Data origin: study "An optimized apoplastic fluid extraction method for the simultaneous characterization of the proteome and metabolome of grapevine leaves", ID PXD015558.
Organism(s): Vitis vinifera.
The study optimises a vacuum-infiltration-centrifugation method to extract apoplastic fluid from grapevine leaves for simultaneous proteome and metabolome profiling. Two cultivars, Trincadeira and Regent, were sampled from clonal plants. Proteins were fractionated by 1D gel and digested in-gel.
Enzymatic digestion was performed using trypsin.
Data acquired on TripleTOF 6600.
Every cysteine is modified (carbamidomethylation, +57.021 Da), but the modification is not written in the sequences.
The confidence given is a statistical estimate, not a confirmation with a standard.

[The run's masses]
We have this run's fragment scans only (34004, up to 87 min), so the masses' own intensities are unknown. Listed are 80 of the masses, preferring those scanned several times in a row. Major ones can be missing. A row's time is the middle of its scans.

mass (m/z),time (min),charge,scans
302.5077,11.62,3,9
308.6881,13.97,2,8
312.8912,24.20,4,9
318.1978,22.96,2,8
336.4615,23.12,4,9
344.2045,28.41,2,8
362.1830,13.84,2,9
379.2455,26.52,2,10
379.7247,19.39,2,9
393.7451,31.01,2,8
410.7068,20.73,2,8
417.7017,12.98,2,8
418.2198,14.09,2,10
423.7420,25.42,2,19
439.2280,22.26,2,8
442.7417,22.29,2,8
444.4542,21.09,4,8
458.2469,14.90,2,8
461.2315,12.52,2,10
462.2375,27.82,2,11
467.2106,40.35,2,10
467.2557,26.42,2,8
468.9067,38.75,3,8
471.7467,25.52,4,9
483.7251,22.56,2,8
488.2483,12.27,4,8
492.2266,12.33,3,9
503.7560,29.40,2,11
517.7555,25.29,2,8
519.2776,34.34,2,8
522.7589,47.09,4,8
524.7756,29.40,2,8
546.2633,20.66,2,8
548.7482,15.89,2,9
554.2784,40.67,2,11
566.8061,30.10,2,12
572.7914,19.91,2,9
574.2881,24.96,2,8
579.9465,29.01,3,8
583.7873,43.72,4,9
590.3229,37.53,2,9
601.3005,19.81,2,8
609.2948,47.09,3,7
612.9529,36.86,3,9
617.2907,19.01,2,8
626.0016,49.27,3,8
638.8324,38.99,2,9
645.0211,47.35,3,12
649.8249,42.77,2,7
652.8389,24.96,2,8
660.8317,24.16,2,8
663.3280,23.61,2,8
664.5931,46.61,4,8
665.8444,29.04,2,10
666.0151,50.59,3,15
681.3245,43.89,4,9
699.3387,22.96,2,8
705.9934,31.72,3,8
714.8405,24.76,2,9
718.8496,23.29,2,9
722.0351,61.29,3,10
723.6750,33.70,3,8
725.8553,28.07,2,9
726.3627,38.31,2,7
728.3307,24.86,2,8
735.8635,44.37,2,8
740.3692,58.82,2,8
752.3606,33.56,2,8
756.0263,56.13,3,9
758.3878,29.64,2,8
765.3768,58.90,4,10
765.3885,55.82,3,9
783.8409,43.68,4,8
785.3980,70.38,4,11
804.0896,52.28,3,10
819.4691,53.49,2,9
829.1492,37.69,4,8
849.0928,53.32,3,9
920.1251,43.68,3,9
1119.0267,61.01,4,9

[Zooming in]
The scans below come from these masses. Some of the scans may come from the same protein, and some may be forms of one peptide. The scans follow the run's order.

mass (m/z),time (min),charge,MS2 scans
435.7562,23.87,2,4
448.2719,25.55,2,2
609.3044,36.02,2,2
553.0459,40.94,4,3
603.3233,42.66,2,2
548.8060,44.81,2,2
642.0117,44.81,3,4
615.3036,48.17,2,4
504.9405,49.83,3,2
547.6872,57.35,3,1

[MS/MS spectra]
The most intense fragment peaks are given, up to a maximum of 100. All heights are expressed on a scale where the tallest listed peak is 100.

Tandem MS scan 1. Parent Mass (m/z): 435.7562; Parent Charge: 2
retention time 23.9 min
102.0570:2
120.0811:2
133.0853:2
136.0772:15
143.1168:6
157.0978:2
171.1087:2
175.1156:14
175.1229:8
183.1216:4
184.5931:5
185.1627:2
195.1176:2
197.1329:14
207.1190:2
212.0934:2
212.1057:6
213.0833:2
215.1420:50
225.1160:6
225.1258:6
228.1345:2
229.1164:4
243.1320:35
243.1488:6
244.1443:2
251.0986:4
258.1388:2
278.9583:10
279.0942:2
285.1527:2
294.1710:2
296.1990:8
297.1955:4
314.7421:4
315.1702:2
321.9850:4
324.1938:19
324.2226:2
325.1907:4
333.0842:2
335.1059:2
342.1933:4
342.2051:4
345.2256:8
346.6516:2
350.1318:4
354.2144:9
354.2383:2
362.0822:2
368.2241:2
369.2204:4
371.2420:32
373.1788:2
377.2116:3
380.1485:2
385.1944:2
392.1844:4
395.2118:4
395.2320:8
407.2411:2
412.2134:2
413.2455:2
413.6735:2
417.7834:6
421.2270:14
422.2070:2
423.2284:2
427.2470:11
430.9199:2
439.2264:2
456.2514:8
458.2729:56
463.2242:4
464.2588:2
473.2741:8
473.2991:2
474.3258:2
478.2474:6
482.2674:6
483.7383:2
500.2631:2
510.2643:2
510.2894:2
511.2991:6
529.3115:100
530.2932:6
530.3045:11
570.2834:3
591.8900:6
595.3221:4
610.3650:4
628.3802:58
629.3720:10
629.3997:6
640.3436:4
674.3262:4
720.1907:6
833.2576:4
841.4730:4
Interpreted peaks: 175.1156 -> y1, 371.2420 -> y3, 458.2729 -> y4, 529.3115 -> y5, 628.3802 -> y6, 243.1320 -> b2, 342.2051 -> b3, 413.2455 -> b4, 500.2631 -> b5, 354.2144 -> y3-NH3, 511.2991 -> y5-H2O, 610.3650 -> y6-H2O, 225.1258 -> b2-H2O, 324.1938 -> b3-H2O, 395.2320 -> b4-H2O, 482.2674 -> b5-H2O, 102.0570 -> a1, 215.1420 -> a2, 427.2470 -> precursor-NH3++, 197.1329 -> internal-PV
Top hit: ELVASPVR
P(correct): 98%
Next best: none found
Protein: Amidase domain-containing protein (VIT_03s0038g02000, F6I124)

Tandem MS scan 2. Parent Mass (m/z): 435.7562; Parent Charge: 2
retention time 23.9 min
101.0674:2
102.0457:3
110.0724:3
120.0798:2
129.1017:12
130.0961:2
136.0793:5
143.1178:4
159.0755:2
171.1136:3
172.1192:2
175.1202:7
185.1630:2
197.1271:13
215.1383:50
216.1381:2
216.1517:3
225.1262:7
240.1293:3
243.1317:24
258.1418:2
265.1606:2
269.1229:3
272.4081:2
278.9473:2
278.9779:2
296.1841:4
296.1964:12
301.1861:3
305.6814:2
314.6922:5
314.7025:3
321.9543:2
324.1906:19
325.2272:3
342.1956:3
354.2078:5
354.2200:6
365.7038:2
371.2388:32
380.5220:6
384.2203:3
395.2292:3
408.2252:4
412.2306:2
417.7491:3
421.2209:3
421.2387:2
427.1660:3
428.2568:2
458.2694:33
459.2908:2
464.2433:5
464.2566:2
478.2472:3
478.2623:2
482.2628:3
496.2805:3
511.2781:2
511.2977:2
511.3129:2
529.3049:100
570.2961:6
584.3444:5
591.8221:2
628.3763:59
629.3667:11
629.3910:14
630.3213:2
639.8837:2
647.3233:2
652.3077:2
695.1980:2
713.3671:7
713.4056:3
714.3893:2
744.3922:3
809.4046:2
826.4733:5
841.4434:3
Same precursor as scan 1 and at about the same time. Shared peaks include scan 1's b2, b3, y1, y3, y4, y5 and y6.
Interpreted peaks: 175.1202 -> y1, 371.2388 -> y3, 458.2694 -> y4, 529.3049 -> y5, 265.1606 -> y5++, 628.3763 -> y6, 314.6922 -> y6++, 243.1317 -> b2, 342.1956 -> b3, 354.2078 -> y3-NH3, 511.2977 -> y5-H2O, 305.6814 -> y6-H2O++, 225.1262 -> b2-H2O, 324.1906 -> b3-H2O, 395.2292 -> b4-H2O, 482.2628 -> b5-H2O, 215.1383 -> a2, 143.1178 -> internal-VA-CO, 159.0755 -> internal-AS, 171.1136 -> internal-VA, 197.1271 -> internal-PV, 240.1293 -> internal-VAS-H2O, 258.1418 -> internal-VAS, 216.1381 -> a2 iso1
Top hit: ELVASPVR
P(correct): 98%
Next best: none found
Protein: Amidase domain-containing protein (VIT_03s0038g02000, F6I124)

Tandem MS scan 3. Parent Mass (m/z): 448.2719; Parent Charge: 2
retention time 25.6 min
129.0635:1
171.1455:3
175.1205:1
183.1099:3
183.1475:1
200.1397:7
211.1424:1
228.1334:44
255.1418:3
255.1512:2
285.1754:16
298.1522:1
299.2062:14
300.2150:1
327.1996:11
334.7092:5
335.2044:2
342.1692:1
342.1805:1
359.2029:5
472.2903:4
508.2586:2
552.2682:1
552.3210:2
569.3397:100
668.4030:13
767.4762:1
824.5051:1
Interpreted peaks: 175.1205 -> y1, 359.2029 -> y3, 472.2903 -> y4, 569.3397 -> y5, 285.1754 -> y5++, 668.4030 -> y6, 334.7092 -> y6++, 767.4762 -> y7, 824.5051 -> y8, 129.0635 -> b2, 228.1334 -> b3, 327.1996 -> b4, 255.1418 -> y2-NH3, 342.1805 -> y3-NH3, 552.3210 -> y5-NH3, 200.1397 -> a3, 299.2062 -> a4, 183.1475 -> internal-PI-CO, 211.1424 -> internal-PI, 300.2150 -> a4 iso1
Top hit: AGVVPISPR
P(correct): 99%
Next best: none found
Protein: Amidase domain-containing protein (VIT_03s0038g02000, F6I124)

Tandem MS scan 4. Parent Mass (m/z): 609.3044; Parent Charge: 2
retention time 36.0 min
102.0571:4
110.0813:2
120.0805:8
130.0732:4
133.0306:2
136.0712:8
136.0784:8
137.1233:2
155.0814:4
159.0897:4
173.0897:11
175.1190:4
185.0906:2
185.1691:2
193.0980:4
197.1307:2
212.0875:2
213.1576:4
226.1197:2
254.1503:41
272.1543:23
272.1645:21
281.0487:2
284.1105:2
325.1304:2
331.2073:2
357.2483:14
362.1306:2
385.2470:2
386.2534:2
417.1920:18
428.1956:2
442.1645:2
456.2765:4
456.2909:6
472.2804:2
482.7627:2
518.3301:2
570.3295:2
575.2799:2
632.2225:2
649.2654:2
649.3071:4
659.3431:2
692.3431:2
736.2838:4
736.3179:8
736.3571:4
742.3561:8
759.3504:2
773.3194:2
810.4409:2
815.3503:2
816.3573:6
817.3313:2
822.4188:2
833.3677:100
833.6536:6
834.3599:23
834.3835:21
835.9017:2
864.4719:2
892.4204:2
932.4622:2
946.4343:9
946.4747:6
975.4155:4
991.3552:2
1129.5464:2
Interpreted peaks: 175.1190 -> y1, 649.3071 -> y5, 736.3179 -> y6, 833.3677 -> y7, 417.1920 -> y7++, 946.4747 -> y8, 173.0897 -> b2, 272.1645 -> b3, 385.2470 -> b4, 815.3503 -> y7-H2O, 816.3573 -> y7-NH3, 1129.5464 -> y10-NH3, 155.0814 -> b2-H2O, 254.1503 -> b3-H2O, 357.2483 -> a4, 185.0906 -> internal-PS, 185.1691 -> internal-VI-CO, 213.1576 -> internal-VI, 428.1956 -> internal-PSGW, 159.0897 -> immonium W, 834.3599 -> y7 iso1, 834.3835 -> y7 iso1
Top hit: ATVIPSGWCAR
P(correct): 80%
Next best: other, 20%
Protein: Amidase domain-containing protein (VIT_03s0038g02000, F6I124), if the peptide is right

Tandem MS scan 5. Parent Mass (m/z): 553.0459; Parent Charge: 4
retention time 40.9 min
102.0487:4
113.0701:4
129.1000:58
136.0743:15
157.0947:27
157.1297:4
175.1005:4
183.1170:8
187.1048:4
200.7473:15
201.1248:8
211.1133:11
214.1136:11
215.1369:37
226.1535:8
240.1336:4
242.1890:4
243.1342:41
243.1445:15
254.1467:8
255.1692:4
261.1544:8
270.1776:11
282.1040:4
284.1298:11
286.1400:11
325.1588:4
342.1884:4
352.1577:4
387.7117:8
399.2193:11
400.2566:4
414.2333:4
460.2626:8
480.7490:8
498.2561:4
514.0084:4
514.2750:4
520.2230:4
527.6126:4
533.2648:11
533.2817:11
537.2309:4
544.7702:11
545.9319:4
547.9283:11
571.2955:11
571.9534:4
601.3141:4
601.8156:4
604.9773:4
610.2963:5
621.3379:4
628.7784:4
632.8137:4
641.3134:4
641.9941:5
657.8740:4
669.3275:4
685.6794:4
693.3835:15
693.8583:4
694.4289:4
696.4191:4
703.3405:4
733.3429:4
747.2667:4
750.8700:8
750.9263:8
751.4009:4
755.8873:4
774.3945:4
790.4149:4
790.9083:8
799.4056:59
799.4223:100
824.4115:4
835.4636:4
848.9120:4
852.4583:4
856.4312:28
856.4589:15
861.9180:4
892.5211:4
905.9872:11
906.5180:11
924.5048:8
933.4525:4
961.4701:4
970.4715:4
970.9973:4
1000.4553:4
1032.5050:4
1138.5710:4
Interpreted peaks: 460.2626 -> y3, 774.3945 -> y6, 387.7117 -> y6++, 480.7490 -> y8++, 544.7702 -> y9++, 601.3141 -> y10++, 657.8740 -> y11++, 693.3835 -> y12++, 750.8700 -> y13++, 799.4223 -> y14++, 533.2817 -> y14+++, 856.4312 -> y15++, 571.2955 -> y15+++, 905.9872 -> y16++, 970.4715 -> y17++, 157.0947 -> b2, 270.1776 -> b3, 399.2193 -> b4, 824.4115 -> b8, 286.1400 -> y2-H2O, 790.4149 -> y14-H2O++, 790.9083 -> y14-NH3++, 961.4701 -> y17-H2O++, 129.1000 -> a2, 242.1890 -> a3, 214.1136 -> internal-VN, 215.1369 -> internal-IE-CO, 243.1342 -> internal-IE, 601.8156 -> y10++ iso1
Top hit: GVIEVNPDALLQADKADRER
P(correct): 99%
Next best: none found
Protein: Amidase domain-containing protein (VIT_03s0038g02000, F6I124)

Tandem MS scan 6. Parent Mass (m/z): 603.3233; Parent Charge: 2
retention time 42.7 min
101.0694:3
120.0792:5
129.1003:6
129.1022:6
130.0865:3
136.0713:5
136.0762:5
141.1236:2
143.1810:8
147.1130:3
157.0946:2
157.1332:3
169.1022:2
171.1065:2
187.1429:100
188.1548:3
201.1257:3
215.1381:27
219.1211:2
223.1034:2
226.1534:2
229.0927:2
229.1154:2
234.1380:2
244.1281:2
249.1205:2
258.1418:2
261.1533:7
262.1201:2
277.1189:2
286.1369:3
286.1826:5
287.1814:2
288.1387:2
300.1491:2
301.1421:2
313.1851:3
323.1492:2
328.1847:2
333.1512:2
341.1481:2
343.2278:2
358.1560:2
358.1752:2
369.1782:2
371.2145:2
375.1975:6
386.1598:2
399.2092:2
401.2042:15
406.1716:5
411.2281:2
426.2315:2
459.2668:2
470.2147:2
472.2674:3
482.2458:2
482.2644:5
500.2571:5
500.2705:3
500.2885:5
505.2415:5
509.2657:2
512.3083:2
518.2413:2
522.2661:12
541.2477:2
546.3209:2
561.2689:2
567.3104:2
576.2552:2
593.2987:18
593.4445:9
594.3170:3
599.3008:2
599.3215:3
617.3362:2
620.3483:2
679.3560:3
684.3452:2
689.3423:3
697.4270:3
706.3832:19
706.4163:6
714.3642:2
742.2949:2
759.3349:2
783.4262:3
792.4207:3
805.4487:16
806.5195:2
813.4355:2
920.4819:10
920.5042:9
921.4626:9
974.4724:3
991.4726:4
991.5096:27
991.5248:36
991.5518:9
Interpreted peaks: 147.1130 -> y1, 261.1533 -> y2, 375.1975 -> y3, 522.2661 -> y4, 593.2987 -> y5, 706.3832 -> y6, 805.4487 -> y7, 920.4819 -> y8, 991.5248 -> y9, 215.1381 -> b2, 286.1826 -> b3, 401.2042 -> b4, 500.2705 -> b5, 129.1022 -> y1-H2O, 130.0865 -> y1-NH3, 244.1281 -> y2-NH3, 358.1752 -> y3-NH3, 505.2415 -> y4-NH3, 689.3423 -> y6-NH3, 974.4724 -> y9-NH3, 482.2644 -> b5-H2O, 813.4355 -> b8-H2O, 187.1429 -> a2, 594.3170 -> precursor-H2O++, 229.0927 -> internal-NN, 262.1201 -> internal-FN, 286.1369 -> internal-ADV, 328.1847 -> internal-DVI, 333.1512 -> internal-AFN, 120.0792 -> immonium F, 287.1814 -> b3 iso1
Top hit: TLADVIAFNNK
P(correct): 90%
Next best: none found
Protein: Amidase domain-containing protein (VIT_03s0038g02000, F6I124)

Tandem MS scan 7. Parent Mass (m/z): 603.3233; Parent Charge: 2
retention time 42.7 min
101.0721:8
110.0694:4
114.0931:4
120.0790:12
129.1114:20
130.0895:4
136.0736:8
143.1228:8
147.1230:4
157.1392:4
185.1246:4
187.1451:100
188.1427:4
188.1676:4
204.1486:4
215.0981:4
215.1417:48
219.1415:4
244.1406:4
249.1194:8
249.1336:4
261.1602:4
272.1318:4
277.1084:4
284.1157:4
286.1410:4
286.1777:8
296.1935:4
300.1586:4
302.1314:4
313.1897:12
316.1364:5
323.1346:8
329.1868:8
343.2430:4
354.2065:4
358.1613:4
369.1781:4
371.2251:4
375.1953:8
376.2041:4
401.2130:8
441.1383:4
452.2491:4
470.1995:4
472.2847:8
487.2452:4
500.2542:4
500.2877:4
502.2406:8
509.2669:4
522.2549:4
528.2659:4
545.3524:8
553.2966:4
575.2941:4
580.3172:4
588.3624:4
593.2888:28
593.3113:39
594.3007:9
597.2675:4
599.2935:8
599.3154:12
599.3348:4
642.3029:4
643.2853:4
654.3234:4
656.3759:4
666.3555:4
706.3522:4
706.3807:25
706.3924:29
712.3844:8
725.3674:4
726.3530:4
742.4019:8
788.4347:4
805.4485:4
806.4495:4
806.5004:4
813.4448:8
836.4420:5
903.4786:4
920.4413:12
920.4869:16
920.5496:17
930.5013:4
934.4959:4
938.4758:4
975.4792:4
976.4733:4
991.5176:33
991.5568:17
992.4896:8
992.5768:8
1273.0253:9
Same precursor as scan 6 and at about the same time. Recurring here: scan 6's y2, y3, y4, y5, y6, y7, y8 and y9.
Interpreted peaks: 261.1602 -> y2, 375.1953 -> y3, 522.2549 -> y4, 593.3113 -> y5, 706.3924 -> y6, 805.4485 -> y7, 920.4869 -> y8, 991.5176 -> y9, 215.1417 -> b2, 286.1777 -> b3, 401.2130 -> b4, 500.2877 -> b5, 130.0895 -> y1-NH3, 358.1613 -> y3-NH3, 788.4347 -> y7-NH3, 903.4786 -> y8-NH3, 452.2491 -> y8-NH3++, 487.2452 -> y9-H2O++, 666.3555 -> b7-H2O, 813.4448 -> b8-H2O, 187.1451 -> a2, 472.2847 -> a5, 286.1410 -> internal-ADV, 300.1586 -> internal-LAD, 120.0790 -> immonium F, 376.2041 -> y3 iso1, 806.4495 -> y7 iso1
Top hit: TLADVIAFNNK
P(correct): 90%
Next best: none found
Protein: Amidase domain-containing protein (VIT_03s0038g02000, F6I124)

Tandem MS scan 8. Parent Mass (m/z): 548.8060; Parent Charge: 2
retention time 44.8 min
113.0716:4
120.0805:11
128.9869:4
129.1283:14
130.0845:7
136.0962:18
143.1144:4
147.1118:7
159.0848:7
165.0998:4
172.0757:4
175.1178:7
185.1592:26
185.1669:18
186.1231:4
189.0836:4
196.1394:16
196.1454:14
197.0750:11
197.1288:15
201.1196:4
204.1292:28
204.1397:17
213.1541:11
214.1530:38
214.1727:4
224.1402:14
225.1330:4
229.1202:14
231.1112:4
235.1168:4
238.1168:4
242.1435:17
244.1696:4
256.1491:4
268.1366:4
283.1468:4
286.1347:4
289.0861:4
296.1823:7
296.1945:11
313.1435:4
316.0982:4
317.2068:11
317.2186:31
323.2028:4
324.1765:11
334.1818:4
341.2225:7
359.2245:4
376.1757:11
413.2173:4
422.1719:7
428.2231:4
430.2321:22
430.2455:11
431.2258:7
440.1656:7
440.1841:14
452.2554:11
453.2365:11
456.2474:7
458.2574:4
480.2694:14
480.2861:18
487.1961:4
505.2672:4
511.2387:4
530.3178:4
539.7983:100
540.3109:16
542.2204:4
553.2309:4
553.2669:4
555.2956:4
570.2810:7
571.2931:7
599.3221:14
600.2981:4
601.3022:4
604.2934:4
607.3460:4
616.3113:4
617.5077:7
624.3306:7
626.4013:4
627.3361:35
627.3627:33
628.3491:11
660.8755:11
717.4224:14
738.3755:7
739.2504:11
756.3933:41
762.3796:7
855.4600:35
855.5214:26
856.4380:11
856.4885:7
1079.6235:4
Interpreted peaks: 147.1118 -> y1, 204.1292 -> y2, 317.2186 -> y3, 480.2861 -> y4, 627.3627 -> y5, 756.3933 -> y6, 855.4600 -> y7, 428.2231 -> y7++, 242.1435 -> b2, 341.2225 -> b3, 130.0845 -> y1-NH3, 186.1231 -> y2-H2O, 738.3755 -> y6-H2O, 224.1402 -> b2-H2O, 323.2028 -> b3-H2O, 452.2554 -> b4-H2O, 453.2365 -> b4-NH3, 599.3221 -> b5-H2O, 600.2981 -> b5-NH3, 762.3796 -> b6-H2O, 214.1530 -> a2, 539.7983 -> precursor-H2O++, 540.3109 -> precursor-NH3++, 201.1196 -> internal-VE-CO, 229.1202 -> internal-VE, 334.1818 -> internal-YLG, 422.1719 -> internal-EFY-H2O, 440.1841 -> internal-EFY, 553.2669 -> internal-EFYL, 120.0805 -> immonium F
Top hit: QLVEFYLGK
P(correct): 99%
Next best: none found
Protein: Amidase domain-containing protein (VIT_03s0038g02000, F6I124)

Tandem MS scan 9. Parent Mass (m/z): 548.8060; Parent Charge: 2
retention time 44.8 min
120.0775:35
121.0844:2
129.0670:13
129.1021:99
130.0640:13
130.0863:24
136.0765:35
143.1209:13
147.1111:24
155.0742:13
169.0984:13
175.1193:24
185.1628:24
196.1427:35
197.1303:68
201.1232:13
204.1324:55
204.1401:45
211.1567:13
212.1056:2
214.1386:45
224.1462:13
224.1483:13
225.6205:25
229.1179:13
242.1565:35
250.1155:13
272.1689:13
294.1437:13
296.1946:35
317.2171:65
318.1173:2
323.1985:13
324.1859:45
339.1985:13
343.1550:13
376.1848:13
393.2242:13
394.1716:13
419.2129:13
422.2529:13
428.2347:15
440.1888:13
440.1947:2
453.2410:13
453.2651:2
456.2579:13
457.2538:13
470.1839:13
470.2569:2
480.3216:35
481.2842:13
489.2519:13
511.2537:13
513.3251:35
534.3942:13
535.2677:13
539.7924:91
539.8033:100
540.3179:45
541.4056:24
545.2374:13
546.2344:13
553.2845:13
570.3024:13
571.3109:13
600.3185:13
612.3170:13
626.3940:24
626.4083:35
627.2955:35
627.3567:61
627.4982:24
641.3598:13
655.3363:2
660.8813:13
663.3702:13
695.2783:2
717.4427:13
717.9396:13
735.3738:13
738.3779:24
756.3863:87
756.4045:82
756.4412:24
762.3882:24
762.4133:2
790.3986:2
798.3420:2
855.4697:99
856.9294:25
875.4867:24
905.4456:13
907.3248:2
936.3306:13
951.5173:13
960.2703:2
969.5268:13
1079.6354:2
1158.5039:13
Same precursor as scan 8 and at about the same time. Recurring here: scan 8's y1, y2, y3, y5, y6 and y7.
Interpreted peaks: 147.1111 -> y1, 204.1324 -> y2, 317.2171 -> y3, 627.3567 -> y5, 756.3863 -> y6, 855.4697 -> y7, 428.2347 -> y7++, 242.1565 -> b2, 470.2569 -> b4, 129.1021 -> y1-H2O, 130.0863 -> y1-NH3, 738.3779 -> y6-H2O, 419.2129 -> y7-H2O++, 951.5173 -> y8-NH3, 224.1462 -> b2-H2O, 323.1985 -> b3-H2O, 324.1859 -> b3-NH3, 453.2410 -> b4-NH3, 600.3185 -> b5-NH3, 762.3882 -> b6-H2O, 875.4867 -> b7-H2O, 539.8033 -> precursor-H2O++, 376.1848 -> internal-VEF, 136.0765 -> immonium Y
Top hit: QLVEFYLGK
P(correct): 99%
Next best: none found
Protein: Amidase domain-containing protein (VIT_03s0038g02000, F6I124)

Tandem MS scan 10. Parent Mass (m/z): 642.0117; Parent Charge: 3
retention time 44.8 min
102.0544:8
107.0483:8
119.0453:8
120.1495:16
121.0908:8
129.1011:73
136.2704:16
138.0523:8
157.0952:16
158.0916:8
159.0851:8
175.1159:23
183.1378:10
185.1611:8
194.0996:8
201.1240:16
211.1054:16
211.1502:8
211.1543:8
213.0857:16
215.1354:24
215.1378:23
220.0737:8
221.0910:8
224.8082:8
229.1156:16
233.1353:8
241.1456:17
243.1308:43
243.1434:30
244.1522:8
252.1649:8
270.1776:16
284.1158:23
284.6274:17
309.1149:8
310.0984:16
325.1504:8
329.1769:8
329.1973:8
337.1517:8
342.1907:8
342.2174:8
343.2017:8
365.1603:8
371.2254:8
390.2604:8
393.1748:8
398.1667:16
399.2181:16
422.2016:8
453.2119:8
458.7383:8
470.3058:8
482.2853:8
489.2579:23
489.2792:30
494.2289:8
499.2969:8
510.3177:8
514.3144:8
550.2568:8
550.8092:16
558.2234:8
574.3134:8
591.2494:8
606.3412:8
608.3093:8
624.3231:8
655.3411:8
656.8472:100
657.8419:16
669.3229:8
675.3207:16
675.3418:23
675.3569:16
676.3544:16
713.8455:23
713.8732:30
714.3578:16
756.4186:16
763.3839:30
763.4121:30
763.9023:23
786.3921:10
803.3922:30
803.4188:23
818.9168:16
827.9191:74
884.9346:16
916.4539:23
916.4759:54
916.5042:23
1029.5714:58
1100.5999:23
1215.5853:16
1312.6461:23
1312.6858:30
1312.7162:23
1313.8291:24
Compared with scan 5, this peptide measures about 285.14 Da lighter. Shared peaks include scan 5's b2, b3 and b4. Moved by the same mass, divided by the ion's charge: that scan's y3 to 175.1159 (y1 here), y10++ to 458.7383 (y8++ here), y12++ to 550.8092 (y10++ here), y13++ to 608.3093 (y11++ here), y14++ to 656.8472 (y12++ here).
Interpreted peaks: 175.1159 -> y1, 489.2792 -> y4, 675.3418 -> y6, 803.3922 -> y7, 916.4759 -> y8, 458.7383 -> y8++, 1029.5714 -> y9, 1100.5999 -> y10, 550.8092 -> y10++, 1215.5853 -> y11, 608.3093 -> y11++, 1312.6858 -> y12, 656.8472 -> y12++, 713.8732 -> y13++, 763.4121 -> y14++, 827.9191 -> y15++, 157.0952 -> b2, 270.1776 -> b3, 399.2181 -> b4, 158.0916 -> y1-NH3, 329.1769 -> y6-H2O++, 786.3921 -> y7-NH3, 818.9168 -> y15-H2O++, 252.1649 -> b3-H2O, 129.1011 -> a2, 371.2254 -> a4, 201.1240 -> internal-EV-CO, 211.1054 -> internal-EV-H2O, 213.0857 -> internal-PD, 215.1378 -> internal-IE-CO, 229.1156 -> internal-EV, 243.1308 -> internal-IE, 398.1667 -> internal-NPDA, 102.0544 -> immonium E, 676.3544 -> y6 iso1, 763.9023 -> y14++ iso1
Top hit: GVIEVNPDALLQADKADR
P(correct): 99%
Next best: none found
Protein: Amidase domain-containing protein (VIT_03s0038g02000, F6I124)

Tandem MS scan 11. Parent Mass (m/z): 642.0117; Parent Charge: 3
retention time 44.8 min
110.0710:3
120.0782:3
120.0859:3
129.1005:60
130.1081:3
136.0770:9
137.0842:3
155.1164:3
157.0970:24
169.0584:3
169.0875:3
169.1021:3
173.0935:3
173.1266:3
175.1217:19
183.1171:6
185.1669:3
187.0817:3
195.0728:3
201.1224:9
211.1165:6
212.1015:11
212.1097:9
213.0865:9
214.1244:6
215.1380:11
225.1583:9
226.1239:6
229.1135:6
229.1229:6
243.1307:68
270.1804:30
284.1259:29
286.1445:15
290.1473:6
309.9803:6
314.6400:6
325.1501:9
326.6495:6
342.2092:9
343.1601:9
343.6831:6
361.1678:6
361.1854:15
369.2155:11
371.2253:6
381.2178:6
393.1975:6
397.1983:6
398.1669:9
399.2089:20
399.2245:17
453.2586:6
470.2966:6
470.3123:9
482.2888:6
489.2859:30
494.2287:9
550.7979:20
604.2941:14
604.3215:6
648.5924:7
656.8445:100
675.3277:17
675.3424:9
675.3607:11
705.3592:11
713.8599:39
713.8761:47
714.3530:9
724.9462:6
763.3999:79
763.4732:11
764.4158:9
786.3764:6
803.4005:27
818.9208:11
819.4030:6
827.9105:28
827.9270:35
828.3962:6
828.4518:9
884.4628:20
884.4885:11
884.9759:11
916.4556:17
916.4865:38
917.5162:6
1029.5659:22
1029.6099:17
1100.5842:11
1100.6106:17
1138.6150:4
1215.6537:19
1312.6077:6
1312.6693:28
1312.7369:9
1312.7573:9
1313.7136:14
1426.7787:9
The same precursor as scan 10 and at about the same time. Shared peaks include that scan's y9, y10, y10++, y12, y12++, y13++, y14++ and y15++.
Interpreted peaks: 175.1217 -> y1, 290.1473 -> y2, 361.1854 -> y3, 489.2859 -> y4, 604.2941 -> y5, 675.3424 -> y6, 803.4005 -> y7, 916.4865 -> y8, 1029.5659 -> y9, 1100.6106 -> y10, 550.7979 -> y10++, 1215.6537 -> y11, 1312.6693 -> y12, 656.8445 -> y12++, 713.8599 -> y13++, 763.3999 -> y14++, 827.9270 -> y15++, 884.4628 -> y16++, 157.0970 -> b2, 270.1804 -> b3, 399.2245 -> b4, 786.3764 -> y7-NH3, 393.1975 -> y7-H2O++, 705.3592 -> y13-NH3++, 818.9208 -> y15-H2O++, 819.4030 -> y15-NH3++, 381.2178 -> b4-H2O, 129.1005 -> a2, 371.2253 -> a4, 201.1224 -> internal-EV-CO, 212.1015 -> internal-NP, 213.0865 -> internal-PD, 215.1380 -> internal-IE-CO, 229.1229 -> internal-EV, 243.1307 -> internal-IE, 284.1259 -> internal-PDA, 325.1501 -> internal-EVN-H2O, 343.1601 -> internal-EVN, 398.1669 -> internal-NPDA, 714.3530 -> y13++ iso1, 884.9759 -> y16++ iso1
Top hit: GVIEVNPDALLQADKADR
P(correct): 99%
Next best: none found
Protein: Amidase domain-containing protein (VIT_03s0038g02000, F6I124)

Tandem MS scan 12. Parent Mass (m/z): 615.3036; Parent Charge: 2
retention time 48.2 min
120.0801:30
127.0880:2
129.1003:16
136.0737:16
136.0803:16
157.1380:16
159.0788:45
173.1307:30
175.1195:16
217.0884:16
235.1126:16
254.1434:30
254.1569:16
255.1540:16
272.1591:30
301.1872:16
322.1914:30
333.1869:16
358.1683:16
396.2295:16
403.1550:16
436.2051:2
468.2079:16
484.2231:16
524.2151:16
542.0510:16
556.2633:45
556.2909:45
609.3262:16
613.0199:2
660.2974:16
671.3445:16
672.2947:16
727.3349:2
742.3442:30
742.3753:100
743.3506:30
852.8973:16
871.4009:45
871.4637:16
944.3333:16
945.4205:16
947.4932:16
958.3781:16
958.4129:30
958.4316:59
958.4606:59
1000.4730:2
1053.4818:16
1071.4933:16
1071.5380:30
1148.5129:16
Interpreted peaks: 175.1195 -> y1, 322.1914 -> y2, 556.2909 -> y4, 742.3753 -> y5, 871.4009 -> y6, 436.2051 -> y6++, 958.4316 -> y7, 1071.5380 -> y8, 159.0788 -> b2, 272.1591 -> b3, 468.2079 -> y3-NH3, 1053.4818 -> y8-H2O, 254.1434 -> b3-H2O, 727.3349 -> b7-H2O, 235.1126 -> internal-AY, 120.0801 -> immonium F, 136.0737 -> immonium Y
Top hit: ASLSEWAYFR
P(correct): 99%
Next best: none found
Protein: Amidase domain-containing protein (VIT_03s0038g02000, F6I124)

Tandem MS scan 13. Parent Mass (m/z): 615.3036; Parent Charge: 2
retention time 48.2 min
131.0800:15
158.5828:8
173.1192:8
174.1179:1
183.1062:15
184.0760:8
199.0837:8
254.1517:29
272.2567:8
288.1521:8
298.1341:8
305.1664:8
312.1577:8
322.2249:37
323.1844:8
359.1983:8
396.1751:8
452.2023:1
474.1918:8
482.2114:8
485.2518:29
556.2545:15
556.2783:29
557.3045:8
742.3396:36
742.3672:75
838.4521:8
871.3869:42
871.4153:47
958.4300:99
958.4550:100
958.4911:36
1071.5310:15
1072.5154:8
The same precursor as scan 12 and at about the same time. The peaks in common include scan 12's y4, y5, y6, y7 and y8.
Interpreted peaks: 485.2518 -> y3, 556.2783 -> y4, 742.3672 -> y5, 871.4153 -> y6, 958.4300 -> y7, 1071.5310 -> y8, 359.1983 -> b4, 305.1664 -> y2-NH3, 254.1517 -> b3-H2O, 131.0800 -> a2, 288.1521 -> internal-SLS, 474.1918 -> internal-SEWA
Top hit: ASLSEWAYFR
P(correct): 99%
Next best: none found
Protein: Amidase domain-containing protein (VIT_03s0038g02000, F6I124)

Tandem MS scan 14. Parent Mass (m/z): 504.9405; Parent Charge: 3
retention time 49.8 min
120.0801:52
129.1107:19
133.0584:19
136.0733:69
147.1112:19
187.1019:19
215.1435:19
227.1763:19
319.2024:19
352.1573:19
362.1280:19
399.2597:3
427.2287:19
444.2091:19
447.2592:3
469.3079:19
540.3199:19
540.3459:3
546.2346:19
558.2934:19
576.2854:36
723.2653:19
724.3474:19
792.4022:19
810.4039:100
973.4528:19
Interpreted peaks: 147.1112 -> y1, 319.2024 -> y3, 447.2592 -> y4, 576.2854 -> y5, 810.4039 -> y7, 973.4528 -> y8, 227.1763 -> b2, 469.3079 -> b4, 540.3459 -> b5, 558.2934 -> y5-H2O, 792.4022 -> y7-H2O, 120.0801 -> immonium F, 136.0733 -> immonium Y
Top hit: LIEIAYSFEQATK
P(correct): 99%
Next best: none found
Protein: Amidase domain-containing protein (VIT_03s0038g02000, F6I124)

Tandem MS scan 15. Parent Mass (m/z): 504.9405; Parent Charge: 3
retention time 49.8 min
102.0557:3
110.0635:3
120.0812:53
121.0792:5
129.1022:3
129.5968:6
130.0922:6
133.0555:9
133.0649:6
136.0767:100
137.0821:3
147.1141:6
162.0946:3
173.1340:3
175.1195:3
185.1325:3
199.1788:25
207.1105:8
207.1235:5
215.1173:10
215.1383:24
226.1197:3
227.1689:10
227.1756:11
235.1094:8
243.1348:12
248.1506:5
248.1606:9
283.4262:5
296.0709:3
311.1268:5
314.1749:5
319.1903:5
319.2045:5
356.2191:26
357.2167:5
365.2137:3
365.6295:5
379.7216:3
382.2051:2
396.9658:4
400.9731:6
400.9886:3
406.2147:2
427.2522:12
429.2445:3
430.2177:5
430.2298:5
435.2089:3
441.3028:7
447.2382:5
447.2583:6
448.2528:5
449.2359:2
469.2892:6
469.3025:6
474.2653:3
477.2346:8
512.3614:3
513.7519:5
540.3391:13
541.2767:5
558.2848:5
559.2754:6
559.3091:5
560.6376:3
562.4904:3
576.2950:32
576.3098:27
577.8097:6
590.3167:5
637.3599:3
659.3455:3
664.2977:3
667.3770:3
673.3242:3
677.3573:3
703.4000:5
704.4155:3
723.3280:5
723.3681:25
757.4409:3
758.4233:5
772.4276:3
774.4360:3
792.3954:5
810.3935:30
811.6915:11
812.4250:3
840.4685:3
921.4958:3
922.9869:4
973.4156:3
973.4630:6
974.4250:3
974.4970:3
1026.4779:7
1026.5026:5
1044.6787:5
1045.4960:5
The same precursor as scan 14 and at about the same time. Recurring here: that scan's b2, b4, b5, y1, y4, y5, y7 and y8.
Interpreted peaks: 147.1141 -> y1, 248.1606 -> y2, 447.2583 -> y4, 576.2950 -> y5, 723.3681 -> y6, 810.3935 -> y7, 973.4630 -> y8, 227.1756 -> b2, 356.2191 -> b3, 469.3025 -> b4, 540.3391 -> b5, 703.4000 -> b6, 129.1022 -> y1-H2O, 429.2445 -> y4-H2O, 430.2298 -> y4-NH3, 558.2848 -> y5-H2O, 559.2754 -> y5-NH3, 792.3954 -> y7-H2O, 1026.4779 -> y9-H2O, 513.7519 -> y9-H2O++, 772.4276 -> b7-H2O, 199.1788 -> a2, 441.3028 -> a4, 185.1325 -> internal-IA, 207.1105 -> internal-AY-CO, 215.1383 -> internal-IE-CO, 235.1094 -> internal-AY, 243.1348 -> internal-IE, 314.1749 -> internal-EIA, 427.2522 -> internal-IEIA, 477.2346 -> internal-EIAY, 102.0557 -> immonium E, 120.0812 -> immonium F, 136.0767 -> immonium Y, 137.0821 -> immonium Y iso1, 357.2167 -> b3 iso1, 704.4155 -> b6 iso1
Top hit: LIEIAYSFEQATK
P(correct): 99%
Next best: none found
Protein: Amidase domain-containing protein (VIT_03s0038g02000, F6I124)

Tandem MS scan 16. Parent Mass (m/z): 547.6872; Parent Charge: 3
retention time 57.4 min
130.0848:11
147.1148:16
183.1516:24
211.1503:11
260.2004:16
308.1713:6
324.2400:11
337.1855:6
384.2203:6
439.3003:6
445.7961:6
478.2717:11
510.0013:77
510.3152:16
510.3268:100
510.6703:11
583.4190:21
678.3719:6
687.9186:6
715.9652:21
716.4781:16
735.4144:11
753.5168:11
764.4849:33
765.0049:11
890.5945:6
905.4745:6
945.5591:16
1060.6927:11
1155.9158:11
Interpreted peaks: 147.1148 -> y1, 260.2004 -> y2, 583.4190 -> y5, 753.5168 -> y7, 890.5945 -> y8, 445.7961 -> y8++, 1060.6927 -> y10, 715.9652 -> y14++, 764.4849 -> y15++, 510.0013 -> y15+++, 211.1503 -> b2, 945.5591 -> b10, 130.0848 -> y1-NH3, 337.1855 -> b4-H2O, 183.1516 -> a2, 308.1713 -> internal-GLH, 510.3268 -> y15+++ iso1, 510.6703 -> y15+++ iso2, 716.4781 -> y14++ iso1
Top hit: LPGSLLGLHGIPILLK
P(correct): 99%
Next best: none found
Protein: Amidase domain-containing protein (VIT_03s0038g02000, F6I124)

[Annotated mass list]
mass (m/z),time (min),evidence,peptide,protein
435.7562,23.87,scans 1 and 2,ELVASPVR,Amidase domain-containing protein (F6I124)
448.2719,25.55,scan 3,AGVVPISPR,Amidase domain-containing protein (F6I124)
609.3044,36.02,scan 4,ATVIPSGWCAR (uncertain),"Amidase domain-containing protein (F6I124), if the peptide is right"
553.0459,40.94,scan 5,GVIEVNPDALLQADKADRER,Amidase domain-containing protein (F6I124)
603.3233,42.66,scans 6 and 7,TLADVIAFNNK,Amidase domain-containing protein (F6I124)
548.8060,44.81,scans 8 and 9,QLVEFYLGK,Amidase domain-containing protein (F6I124)
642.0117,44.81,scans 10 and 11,GVIEVNPDALLQADKADR,Amidase domain-containing protein (F6I124)
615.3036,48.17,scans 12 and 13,ASLSEWAYFR,Amidase domain-containing protein (F6I124)
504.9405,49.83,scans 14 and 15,LIEIAYSFEQATK,Amidase domain-containing protein (F6I124)
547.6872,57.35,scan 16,LPGSLLGLHGIPILLK,Amidase domain-containing protein (F6I124)

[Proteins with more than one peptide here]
- Scans 1, 2, 3, 5, 6, 7, 8, 9, 10, 11, 12, 13, 14, 15 and 16: 9 peptides of Amidase domain-containing protein (VIT_03s0038g02000, F6I124). These scans cover residues 570-578, 588-607, 611-626, 670-679, 754-762, 889-907 and 1005-1017 of its 1026 residues. Scan 4 may belong here too.